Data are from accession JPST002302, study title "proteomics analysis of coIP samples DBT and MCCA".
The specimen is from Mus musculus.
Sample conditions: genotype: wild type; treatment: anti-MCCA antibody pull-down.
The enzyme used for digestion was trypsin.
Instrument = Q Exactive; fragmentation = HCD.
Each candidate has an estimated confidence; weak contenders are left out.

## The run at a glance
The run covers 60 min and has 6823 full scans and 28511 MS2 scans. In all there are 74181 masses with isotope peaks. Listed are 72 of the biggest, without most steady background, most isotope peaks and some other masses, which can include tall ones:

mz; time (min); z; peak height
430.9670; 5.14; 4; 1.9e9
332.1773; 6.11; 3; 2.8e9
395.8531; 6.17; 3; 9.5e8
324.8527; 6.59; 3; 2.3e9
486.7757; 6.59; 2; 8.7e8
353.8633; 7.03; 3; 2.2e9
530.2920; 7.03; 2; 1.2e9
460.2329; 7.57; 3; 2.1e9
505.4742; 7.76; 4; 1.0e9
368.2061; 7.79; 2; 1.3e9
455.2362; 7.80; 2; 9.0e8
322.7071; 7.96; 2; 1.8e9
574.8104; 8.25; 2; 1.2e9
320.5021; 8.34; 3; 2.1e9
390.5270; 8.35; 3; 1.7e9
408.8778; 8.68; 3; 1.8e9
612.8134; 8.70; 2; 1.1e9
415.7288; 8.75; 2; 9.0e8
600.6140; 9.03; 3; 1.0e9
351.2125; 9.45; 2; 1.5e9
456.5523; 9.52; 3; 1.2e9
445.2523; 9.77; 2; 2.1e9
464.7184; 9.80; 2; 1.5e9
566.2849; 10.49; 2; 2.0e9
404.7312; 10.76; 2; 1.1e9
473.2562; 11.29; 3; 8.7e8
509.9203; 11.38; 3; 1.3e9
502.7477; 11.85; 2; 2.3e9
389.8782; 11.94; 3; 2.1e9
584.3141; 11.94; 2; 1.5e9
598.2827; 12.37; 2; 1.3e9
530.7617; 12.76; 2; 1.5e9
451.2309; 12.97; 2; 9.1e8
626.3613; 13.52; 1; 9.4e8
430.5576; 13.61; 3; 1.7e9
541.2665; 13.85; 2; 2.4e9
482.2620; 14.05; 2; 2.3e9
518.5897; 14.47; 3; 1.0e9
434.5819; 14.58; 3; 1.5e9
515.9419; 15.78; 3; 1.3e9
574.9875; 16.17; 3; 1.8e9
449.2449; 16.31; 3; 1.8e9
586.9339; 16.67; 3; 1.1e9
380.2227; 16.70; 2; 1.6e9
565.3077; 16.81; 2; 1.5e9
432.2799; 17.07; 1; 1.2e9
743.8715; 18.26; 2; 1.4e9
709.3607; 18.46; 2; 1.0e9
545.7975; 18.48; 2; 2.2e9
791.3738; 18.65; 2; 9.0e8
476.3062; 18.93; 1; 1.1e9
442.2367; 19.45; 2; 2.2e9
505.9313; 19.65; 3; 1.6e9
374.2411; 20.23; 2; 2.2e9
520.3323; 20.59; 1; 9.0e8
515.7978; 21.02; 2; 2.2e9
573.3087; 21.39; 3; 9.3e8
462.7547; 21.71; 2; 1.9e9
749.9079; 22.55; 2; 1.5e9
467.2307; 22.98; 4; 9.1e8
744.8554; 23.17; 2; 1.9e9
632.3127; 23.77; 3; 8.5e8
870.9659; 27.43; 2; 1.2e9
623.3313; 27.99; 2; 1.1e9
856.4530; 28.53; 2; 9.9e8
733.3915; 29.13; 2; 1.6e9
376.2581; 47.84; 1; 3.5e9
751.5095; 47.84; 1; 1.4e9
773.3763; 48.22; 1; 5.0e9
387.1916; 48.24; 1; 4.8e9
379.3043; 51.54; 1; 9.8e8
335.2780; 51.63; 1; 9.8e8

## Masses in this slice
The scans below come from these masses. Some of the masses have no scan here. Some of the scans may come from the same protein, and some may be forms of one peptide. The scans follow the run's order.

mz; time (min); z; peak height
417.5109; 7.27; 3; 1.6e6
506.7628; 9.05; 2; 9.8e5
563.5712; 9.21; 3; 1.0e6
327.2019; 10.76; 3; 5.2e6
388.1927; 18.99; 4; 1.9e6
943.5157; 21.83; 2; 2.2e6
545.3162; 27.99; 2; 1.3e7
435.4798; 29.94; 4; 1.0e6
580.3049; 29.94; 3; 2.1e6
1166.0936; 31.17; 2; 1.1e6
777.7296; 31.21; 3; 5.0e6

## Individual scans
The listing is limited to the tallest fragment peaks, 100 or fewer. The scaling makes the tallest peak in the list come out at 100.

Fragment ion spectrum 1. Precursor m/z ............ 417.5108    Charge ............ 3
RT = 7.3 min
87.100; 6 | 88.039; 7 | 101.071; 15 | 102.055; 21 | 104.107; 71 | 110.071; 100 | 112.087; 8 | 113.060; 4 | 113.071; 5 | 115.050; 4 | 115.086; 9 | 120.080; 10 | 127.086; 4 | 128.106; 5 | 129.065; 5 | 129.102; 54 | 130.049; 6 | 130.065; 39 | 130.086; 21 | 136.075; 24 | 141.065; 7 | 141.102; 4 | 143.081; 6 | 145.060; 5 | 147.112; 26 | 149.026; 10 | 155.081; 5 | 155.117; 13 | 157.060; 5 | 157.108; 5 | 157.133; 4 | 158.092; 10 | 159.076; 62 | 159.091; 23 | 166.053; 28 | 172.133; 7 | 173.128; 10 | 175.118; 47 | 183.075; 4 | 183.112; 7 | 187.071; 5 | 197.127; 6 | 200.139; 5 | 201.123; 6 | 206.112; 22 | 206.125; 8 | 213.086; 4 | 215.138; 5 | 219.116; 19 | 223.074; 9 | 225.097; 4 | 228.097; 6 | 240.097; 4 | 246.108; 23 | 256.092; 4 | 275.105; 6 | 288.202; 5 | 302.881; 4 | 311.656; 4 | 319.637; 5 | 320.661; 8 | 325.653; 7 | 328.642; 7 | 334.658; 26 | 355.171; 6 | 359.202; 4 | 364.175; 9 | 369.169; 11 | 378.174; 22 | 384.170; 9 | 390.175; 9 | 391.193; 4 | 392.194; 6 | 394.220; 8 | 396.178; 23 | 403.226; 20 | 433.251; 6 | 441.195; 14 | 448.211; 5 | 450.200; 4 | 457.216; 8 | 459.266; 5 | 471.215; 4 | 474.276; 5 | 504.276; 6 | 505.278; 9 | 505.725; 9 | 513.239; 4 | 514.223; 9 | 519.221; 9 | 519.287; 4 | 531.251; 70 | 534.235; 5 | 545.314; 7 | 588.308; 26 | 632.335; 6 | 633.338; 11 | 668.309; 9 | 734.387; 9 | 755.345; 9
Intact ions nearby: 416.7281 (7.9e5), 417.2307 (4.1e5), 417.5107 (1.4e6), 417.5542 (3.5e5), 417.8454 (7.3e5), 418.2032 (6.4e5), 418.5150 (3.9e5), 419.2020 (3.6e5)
Interpretation: RTASDHSWSGM[Oxidation]
ID confidence: confident, 98%
Peak assignments:
| m/z | ion |
|---|---|
| 88.039 | Imm-D |
| 102.055 | y1-CH4SO |
| 110.071 | Imm-H |
| 112.087 | Imm-R-NH3 |
| 159.076 | y2-CH4SO |
| 159.091 | Imm-W |
| 166.053 | y1 |
| 223.074 | y2 |
| 246.108 | y3-CH4SO |
| 325.653 | b6-H2O(2+) |
| 334.658 | b6(2+) |
| 369.169 | b7-H2O(2+) |
| 378.174 | b7(2+) |
| 396.178 | prec-CH4SO(3+) |
| 471.215 | b8(2+) |
| 505.725 | b9-H2O(2+) |
| 513.239 | b5-H2O |
| 514.223 | b5-NH3 |
| 519.221 | y5-CH4SO |
| 531.251 | b5 |
| 534.235 | b10-H2O(2+) |
| 668.309 | b6 |
| 755.345 | b7 |

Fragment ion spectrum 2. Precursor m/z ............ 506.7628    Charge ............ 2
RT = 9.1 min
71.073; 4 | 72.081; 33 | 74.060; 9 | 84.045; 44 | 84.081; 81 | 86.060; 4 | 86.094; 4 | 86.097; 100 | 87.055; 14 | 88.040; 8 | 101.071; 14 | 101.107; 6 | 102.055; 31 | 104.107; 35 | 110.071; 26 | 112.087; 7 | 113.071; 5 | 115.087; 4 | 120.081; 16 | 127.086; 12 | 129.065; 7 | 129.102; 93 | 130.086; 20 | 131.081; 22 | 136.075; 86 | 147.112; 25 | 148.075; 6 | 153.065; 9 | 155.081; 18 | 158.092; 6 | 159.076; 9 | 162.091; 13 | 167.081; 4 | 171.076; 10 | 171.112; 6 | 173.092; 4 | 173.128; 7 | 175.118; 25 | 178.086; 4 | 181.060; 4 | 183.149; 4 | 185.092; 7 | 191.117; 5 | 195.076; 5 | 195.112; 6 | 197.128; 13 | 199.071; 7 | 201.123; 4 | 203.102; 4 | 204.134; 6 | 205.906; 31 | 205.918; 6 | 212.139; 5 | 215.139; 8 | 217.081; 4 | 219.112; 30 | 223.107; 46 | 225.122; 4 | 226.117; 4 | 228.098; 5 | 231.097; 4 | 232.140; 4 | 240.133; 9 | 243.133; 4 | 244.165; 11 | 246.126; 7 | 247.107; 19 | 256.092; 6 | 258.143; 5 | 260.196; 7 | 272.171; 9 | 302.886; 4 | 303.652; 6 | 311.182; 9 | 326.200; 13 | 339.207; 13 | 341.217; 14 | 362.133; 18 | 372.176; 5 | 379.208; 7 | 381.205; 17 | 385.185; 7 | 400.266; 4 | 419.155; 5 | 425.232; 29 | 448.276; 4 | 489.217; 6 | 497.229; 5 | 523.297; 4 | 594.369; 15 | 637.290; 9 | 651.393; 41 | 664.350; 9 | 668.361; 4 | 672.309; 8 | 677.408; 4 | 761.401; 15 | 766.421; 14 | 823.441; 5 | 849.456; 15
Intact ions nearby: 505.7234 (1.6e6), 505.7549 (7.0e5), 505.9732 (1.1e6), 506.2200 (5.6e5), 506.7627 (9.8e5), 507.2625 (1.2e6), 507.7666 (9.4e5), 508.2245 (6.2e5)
Interpretation: [Delta:H(2)C(2)]-YGDGPRPPK
ID confidence: doubtful, 35%
Peak assignments:
| m/z | ion |
|---|---|
| 84.081 | Imm-K-NH3 |
| 88.040 | Imm-D |
| 101.107 | Imm-K |
| 112.087 | Imm-R-NH3 |
| 129.102 | y1-H2O |
| 130.086 | y1-NH3 |
| 136.075 | Imm-Y |
| 147.112 | y1 |
| 162.091 | a1 |
| 219.112 | a2 |
| 244.165 | y2 |
| 247.107 | b2 |
| 311.182 | int GPR |
| 326.200 | y6(2+) |
| 341.217 | y3 |
| 362.133 | b3 |
| 385.185 | b7(2+) |
| 419.155 | b4 |
| 594.369 | y5 |
| 651.393 | y6 |
| 672.309 | b6 |
| 766.421 | y7 |
| 823.441 | y8 |

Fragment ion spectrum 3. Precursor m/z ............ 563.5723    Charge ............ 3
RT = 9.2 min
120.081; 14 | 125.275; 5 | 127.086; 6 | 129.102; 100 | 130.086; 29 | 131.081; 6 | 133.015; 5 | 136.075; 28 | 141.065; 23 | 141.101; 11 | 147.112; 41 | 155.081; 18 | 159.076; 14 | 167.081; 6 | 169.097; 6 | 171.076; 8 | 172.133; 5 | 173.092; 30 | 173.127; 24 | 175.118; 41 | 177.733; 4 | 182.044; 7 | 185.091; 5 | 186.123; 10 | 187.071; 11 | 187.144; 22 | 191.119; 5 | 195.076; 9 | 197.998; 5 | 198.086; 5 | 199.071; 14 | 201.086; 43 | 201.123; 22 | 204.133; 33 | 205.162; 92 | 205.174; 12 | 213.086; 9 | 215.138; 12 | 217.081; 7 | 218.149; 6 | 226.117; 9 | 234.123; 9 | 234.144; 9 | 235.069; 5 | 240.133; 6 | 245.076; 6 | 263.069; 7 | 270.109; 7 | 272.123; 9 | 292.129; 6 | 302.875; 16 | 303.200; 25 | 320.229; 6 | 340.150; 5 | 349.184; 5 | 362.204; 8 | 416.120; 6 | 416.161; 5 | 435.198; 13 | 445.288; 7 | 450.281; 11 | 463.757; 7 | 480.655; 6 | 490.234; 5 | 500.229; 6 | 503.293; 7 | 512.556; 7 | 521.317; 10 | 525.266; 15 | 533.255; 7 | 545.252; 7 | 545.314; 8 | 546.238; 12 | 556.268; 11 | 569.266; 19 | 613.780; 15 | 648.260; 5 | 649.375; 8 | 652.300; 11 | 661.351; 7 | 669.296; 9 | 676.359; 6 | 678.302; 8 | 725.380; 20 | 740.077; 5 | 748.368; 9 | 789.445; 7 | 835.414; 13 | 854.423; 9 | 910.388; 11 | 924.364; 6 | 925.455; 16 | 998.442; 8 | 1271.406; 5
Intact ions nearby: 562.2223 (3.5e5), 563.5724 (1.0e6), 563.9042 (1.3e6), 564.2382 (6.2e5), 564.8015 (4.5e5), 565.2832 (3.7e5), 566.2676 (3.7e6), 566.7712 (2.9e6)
Interpretation: ADM[Oxidation]EDLM[Dioxidation]SSKDDVGK
ID confidence: fairly confident, 90%
Peak assignments:
| m/z | ion |
|---|---|
| 129.102 | y1-H2O |
| 130.086 | y1-NH3 |
| 147.112 | y1 |
| 159.076 | a2 |
| 186.123 | y2-H2O |
| 187.071 | b2 |
| 204.133 | y2 |
| 270.109 | b3-CH4SO |
| 303.200 | y3 |
| 533.255 | y5 |
| 556.268 | y10(2+) |
| 613.780 | y11(2+) |
| 661.351 | y6 |
| 669.296 | y12-H2O(2+) |
| 678.302 | y12(2+) |
| 835.414 | y8 |
| 998.442 | y9 |

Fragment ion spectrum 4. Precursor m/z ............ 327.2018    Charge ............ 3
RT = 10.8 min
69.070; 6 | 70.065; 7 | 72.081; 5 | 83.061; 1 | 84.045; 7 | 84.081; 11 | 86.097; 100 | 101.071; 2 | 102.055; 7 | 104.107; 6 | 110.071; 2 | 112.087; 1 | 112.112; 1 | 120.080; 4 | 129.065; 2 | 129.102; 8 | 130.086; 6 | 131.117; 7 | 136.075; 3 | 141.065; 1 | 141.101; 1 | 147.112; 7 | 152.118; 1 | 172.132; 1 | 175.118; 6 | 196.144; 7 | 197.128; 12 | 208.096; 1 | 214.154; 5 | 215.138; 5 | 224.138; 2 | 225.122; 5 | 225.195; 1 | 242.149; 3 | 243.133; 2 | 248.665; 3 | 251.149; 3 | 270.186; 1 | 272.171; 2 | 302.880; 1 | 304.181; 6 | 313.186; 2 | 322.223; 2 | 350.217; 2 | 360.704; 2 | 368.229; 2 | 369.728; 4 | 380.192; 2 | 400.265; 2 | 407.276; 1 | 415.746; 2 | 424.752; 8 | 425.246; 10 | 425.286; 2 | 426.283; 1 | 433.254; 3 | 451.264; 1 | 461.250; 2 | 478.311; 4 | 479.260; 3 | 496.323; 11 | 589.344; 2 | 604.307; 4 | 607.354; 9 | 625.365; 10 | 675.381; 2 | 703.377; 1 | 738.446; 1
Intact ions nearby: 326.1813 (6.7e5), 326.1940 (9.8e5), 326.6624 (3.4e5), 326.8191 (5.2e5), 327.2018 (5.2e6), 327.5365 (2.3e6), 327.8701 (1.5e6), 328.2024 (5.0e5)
Interpretation: unassigned

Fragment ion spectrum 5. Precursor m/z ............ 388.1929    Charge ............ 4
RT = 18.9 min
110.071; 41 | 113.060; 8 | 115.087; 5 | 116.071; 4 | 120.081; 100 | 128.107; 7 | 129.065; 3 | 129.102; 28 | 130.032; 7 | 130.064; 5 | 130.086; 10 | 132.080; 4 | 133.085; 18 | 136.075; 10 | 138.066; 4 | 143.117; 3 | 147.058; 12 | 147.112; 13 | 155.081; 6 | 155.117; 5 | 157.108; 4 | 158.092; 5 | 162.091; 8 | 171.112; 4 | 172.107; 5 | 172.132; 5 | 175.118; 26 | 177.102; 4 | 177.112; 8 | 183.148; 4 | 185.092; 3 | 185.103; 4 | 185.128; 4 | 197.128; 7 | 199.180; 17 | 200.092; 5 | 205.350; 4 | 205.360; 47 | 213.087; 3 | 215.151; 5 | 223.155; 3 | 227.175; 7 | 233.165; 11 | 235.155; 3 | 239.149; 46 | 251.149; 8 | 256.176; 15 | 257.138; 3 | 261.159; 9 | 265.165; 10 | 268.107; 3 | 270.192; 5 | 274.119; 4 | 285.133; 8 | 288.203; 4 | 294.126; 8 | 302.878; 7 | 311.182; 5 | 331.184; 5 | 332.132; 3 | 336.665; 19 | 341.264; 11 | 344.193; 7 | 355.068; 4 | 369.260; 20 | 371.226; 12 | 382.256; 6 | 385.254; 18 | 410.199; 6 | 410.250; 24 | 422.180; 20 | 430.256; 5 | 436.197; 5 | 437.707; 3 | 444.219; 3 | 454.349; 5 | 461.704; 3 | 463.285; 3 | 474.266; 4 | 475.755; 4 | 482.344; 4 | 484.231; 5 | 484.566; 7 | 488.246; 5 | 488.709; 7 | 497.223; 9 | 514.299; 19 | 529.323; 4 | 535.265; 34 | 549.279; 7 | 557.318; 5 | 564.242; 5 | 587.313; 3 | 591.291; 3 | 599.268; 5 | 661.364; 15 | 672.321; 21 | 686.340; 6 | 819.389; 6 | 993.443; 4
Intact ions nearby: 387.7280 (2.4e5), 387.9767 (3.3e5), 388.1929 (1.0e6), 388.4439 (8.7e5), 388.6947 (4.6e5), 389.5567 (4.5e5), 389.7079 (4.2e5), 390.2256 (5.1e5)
Interpretation: VRPGFC[Propionamide]FHLC[Carbamidomethyl]SR
ID confidence: fairly confident, 90%
Peak assignments:
| m/z | ion |
|---|---|
| 110.071 | Imm-H |
| 120.081 | b2-NH3(2+) |
| 155.081 | int PG |
| 157.108 | y1-H2O |
| 158.092 | y1-NH3 |
| 175.118 | y1 |
| 223.155 | int HL-CO |
| 239.149 | b2-NH3 |
| 251.149 | int HL |
| 256.176 | b2 |
| 257.138 | int FH-CO |
| 274.119 | int LC[Carbamidomethyl] |
| 285.133 | int FH |
| 311.182 | int RPG |
| 336.665 | y5(2+) |
| 382.256 | a4 |
| 410.199 | y6(2+) |
| 410.250 | b4 |
| 422.180 | y3 |
| 484.231 | y11(3+) |
| 484.566 | y11(3+)+i |
| 488.709 | y7-NH3(2+) |
| 497.223 | y7(2+) |
| 529.323 | a5 |
| 535.265 | y4 |
| 557.318 | b5 |
| 599.268 | y9(2+) |
| 672.321 | y5 |
| 819.389 | y6 |
| 993.443 | y7 |

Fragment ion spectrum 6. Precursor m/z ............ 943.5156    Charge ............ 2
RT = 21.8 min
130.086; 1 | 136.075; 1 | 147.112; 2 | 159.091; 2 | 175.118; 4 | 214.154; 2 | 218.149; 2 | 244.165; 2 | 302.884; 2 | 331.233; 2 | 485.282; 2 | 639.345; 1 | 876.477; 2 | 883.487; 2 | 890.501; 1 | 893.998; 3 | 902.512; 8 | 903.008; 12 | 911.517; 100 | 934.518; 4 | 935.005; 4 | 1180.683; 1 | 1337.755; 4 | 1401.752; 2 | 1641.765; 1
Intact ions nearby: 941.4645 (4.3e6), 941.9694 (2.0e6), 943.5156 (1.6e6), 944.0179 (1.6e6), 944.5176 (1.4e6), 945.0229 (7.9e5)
Interpretation: QISRPSAAGINLM[Oxidation]IGSVR
ID confidence: tentative, 60%
Peak assignments:
| m/z | ion |
|---|---|
| 175.118 | y1 |
| 214.154 | a2 |
| 485.282 | b4 |
| 911.517 | prec-CH4SO(2+) |
| 934.518 | prec-H2O(2+) |
| 935.005 | prec-NH3(2+) |
| 1337.755 | y14-CH4SO |
| 1401.752 | y14 |

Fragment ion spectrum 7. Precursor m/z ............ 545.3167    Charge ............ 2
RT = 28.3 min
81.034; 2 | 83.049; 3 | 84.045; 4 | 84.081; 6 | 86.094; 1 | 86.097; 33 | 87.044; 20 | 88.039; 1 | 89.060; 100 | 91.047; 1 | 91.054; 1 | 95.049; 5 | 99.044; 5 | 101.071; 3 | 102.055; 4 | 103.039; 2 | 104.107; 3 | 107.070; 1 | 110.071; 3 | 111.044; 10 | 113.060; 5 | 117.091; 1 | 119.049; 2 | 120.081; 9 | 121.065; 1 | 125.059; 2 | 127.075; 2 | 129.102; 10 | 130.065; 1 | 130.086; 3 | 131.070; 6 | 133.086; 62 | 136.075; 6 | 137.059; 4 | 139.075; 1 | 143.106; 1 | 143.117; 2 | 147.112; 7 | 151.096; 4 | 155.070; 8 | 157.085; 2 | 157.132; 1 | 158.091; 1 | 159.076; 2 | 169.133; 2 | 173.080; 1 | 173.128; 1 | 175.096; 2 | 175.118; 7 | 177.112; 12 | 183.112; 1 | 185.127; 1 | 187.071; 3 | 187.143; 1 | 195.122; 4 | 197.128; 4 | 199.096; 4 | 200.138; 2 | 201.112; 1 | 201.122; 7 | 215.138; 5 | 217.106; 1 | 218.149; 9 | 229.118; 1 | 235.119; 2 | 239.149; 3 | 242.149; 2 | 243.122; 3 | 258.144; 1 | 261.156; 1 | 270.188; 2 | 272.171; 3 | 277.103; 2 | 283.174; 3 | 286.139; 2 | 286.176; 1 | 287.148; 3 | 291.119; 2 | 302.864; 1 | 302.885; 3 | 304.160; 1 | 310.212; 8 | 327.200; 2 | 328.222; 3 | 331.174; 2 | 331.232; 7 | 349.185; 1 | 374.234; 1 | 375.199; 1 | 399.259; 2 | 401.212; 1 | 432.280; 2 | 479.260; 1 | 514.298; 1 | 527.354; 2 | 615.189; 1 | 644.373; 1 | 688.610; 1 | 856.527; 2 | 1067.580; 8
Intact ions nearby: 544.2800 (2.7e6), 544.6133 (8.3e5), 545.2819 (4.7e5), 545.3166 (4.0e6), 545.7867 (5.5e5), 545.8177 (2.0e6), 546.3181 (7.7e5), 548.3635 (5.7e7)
Interpretation: no confident match

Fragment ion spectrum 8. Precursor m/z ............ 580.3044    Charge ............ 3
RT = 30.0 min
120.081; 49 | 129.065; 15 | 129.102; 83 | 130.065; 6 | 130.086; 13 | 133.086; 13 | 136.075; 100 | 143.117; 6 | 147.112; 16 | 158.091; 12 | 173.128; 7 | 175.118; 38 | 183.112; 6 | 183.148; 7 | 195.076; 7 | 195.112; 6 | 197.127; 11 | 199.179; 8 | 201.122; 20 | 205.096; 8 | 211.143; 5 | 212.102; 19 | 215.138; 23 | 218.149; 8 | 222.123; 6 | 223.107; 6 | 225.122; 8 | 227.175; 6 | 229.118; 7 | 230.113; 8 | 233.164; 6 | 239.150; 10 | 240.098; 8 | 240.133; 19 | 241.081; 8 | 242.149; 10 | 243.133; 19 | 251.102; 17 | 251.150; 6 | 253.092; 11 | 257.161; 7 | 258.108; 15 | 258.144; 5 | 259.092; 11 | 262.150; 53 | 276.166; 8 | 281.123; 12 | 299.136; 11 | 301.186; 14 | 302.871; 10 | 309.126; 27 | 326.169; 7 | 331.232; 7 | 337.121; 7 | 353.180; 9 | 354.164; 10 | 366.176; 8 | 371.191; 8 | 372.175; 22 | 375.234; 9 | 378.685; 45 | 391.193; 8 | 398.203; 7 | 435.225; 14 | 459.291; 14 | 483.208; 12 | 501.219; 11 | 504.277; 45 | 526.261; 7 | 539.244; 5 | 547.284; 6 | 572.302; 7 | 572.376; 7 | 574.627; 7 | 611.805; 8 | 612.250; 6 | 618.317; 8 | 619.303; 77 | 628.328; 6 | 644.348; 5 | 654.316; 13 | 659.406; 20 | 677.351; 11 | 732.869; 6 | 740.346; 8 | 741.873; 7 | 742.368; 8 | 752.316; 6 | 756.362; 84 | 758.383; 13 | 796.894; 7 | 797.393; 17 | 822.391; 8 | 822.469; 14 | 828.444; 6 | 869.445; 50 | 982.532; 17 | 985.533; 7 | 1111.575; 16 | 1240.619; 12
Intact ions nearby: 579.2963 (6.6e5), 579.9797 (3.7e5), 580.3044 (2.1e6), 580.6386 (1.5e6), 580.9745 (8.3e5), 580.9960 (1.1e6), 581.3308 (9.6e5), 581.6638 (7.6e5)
Interpretation: KQELEEILHDLESR
ID confidence: confident, 99%
Peak assignments:
| m/z | ion |
|---|---|
| 120.081 | b2-H2O(2+) |
| 158.091 | y1-NH3 |
| 175.118 | y1 |
| 199.179 | int IL-CO |
| 201.122 | int DL-CO |
| 215.138 | int EL-CO |
| 225.122 | int EL-H2O |
| 227.175 | int IL |
| 229.118 | int DL |
| 230.113 | int QE-CO |
| 239.150 | b2-H2O |
| 240.098 | int QE-H2O |
| 240.133 | b2-NH3 |
| 241.081 | int EE-H2O |
| 243.133 | int EL |
| 251.150 | int LH |
| 253.092 | int HD |
| 257.161 | b2 |
| 258.108 | int QE |
| 259.092 | int EE |
| 262.150 | y2 |
| 353.180 | int QEL-H2O |
| 354.164 | int ELE-H2O |
| 366.176 | int LHD |
| 371.191 | int QEL |
| 372.175 | int ELE |
| 378.685 | y6(2+) |
| 391.193 | y3 |
| 435.225 | y7(2+) |
| 501.219 | int ELEE |
| 504.277 | y4 |
| 547.284 | y9-H2O(2+) |
| 574.627 | prec-NH3(3+) |
| 611.805 | y10-H2O(2+) |
| 618.317 | b10(2+) |
| 619.303 | y5 |
| 628.328 | b5 |
| 677.351 | y11(2+) |
| 732.869 | y12-H2O(2+) |
| 740.346 | b6-NH3 |
| 741.873 | y12(2+) |
| 742.368 | y12(2+)+i |
| 756.362 | y6 |
| 796.894 | y13-H2O(2+) |
| 797.393 | y13-NH3(2+) |
| 869.445 | y7 |
| 982.532 | y8 |
| 1111.575 | y9 |
| 1240.619 | y10 |

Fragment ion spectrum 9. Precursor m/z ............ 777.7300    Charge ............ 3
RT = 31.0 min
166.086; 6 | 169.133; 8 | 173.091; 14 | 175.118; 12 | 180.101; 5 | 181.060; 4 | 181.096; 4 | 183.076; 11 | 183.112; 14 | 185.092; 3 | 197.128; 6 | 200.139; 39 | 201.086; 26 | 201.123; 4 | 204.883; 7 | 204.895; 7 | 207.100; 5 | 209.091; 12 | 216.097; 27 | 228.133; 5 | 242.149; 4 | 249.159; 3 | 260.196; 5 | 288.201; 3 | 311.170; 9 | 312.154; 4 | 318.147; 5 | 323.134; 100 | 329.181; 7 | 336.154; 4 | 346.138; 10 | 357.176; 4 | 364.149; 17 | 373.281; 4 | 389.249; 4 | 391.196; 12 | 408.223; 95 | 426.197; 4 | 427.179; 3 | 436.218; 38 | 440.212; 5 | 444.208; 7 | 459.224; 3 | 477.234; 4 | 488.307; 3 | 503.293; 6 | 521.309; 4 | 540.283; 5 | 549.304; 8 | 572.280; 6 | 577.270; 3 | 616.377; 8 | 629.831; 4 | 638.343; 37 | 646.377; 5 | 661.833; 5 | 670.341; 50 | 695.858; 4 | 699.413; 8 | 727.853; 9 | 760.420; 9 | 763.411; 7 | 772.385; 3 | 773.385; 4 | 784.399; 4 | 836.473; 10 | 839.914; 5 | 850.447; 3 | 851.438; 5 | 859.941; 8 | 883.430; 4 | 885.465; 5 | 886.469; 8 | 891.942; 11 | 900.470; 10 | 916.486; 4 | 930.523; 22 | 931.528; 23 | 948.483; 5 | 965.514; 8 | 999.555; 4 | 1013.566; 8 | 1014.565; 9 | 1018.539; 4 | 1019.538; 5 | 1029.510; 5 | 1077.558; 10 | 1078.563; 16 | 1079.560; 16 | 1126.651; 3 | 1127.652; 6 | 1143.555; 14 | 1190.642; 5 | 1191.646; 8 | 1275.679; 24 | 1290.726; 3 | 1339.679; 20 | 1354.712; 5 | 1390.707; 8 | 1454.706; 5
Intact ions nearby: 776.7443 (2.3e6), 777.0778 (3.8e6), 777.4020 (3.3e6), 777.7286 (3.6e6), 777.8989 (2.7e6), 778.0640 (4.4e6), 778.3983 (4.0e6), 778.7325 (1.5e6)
Interpretation: [Gln->pyro-Glu]-QPNIISQLDPVNEHM[Oxidation]LNTIR
ID confidence: confident, 99%
Peak assignments:
| m/z | ion |
|---|---|
| 175.118 | y1 |
| 181.096 | a2 |
| 209.091 | b2 |
| 288.201 | y2 |
| 311.170 | int PVN |
| 312.154 | int DPV |
| 323.134 | b3 |
| 329.181 | int ISQ |
| 357.176 | int QLD |
| 389.249 | y3 |
| 408.223 | a4 |
| 426.197 | int DPVN |
| 436.218 | b4 |
| 440.212 | int PVNE |
| 444.208 | int SQLD |
| 503.293 | y4 |
| 521.309 | a5 |
| 540.283 | y9-CH4SO(2+) |
| 549.304 | b5 |
| 572.280 | y9(2+) |
| 577.270 | int PVNEH |
| 616.377 | y5 |
| 638.343 | y11-CH4SO(2+) |
| 661.833 | y11-NH3(2+) |
| 670.341 | y11(2+) |
| 695.858 | y12-CH4SO(2+) |
| 699.413 | y6-CH4SO |
| 727.853 | y12(2+) |
| 763.411 | y6 |
| 784.399 | y13(2+) |
| 836.473 | y7-CH4SO |
| 839.914 | y14-NH3(2+) |
| 859.941 | y15-CH4SO(2+) |
| 891.942 | y15(2+) |
| 900.470 | y7 |
| 916.486 | y16-CH4SO(2+) |
| 948.483 | y16(2+) |
| 965.514 | y8-CH4SO |
| 1029.510 | y8 |
| 1079.560 | y9-CH4SO |
| 1143.555 | y9 |
| 1275.679 | y11-CH4SO |
| 1339.679 | y11 |
| 1390.707 | y12-CH4SO |
| 1454.706 | y12 |

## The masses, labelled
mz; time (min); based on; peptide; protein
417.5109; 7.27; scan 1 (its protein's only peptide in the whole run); RTASDHSWSGM[Oxidation]; Sptbn1 (rests on one peptide)
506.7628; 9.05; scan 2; [Delta:H(2)C(2)]-YGDGPRPPK (only a guess); Dhx9, if the peptide is right
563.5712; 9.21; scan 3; ADM[Oxidation]EDLM[Dioxidation]SSKDDVGK; Myh10
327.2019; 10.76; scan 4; unknown; -
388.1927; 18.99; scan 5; VRPGFC[Propionamide]FHLC[Carbamidomethyl]SR; Dhx9
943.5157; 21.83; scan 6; QISRPSAAGINLM[Oxidation]IGSVR (uncertain); Dhx9, if the peptide is right
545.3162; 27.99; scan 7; unknown; -
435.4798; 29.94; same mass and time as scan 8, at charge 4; KQELEEILHDLESR; Myh10
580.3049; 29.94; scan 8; KQELEEILHDLESR; Myh10
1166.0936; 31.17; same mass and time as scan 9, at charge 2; [Gln->pyro-Glu]-QPNIISQLDPVNEHM[Oxidation]LNTIR; Dhx9
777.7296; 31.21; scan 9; [Gln->pyro-Glu]-QPNIISQLDPVNEHM[Oxidation]LNTIR; Dhx9

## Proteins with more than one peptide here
- Scans 3 and 8: 2 peptides of Myosin-10 (Myh10, Q61879). These scans cover residues 917-930 and 1511-1525 of its 1976 residues.
- Scans 5 and 9: 2 peptides of ATP-dependent RNA helicase A (Dhx9, O70133). These scans cover residues 770-781 and 1118-1137 of its 1380 residues. Scans 2 and 6 may belong here too.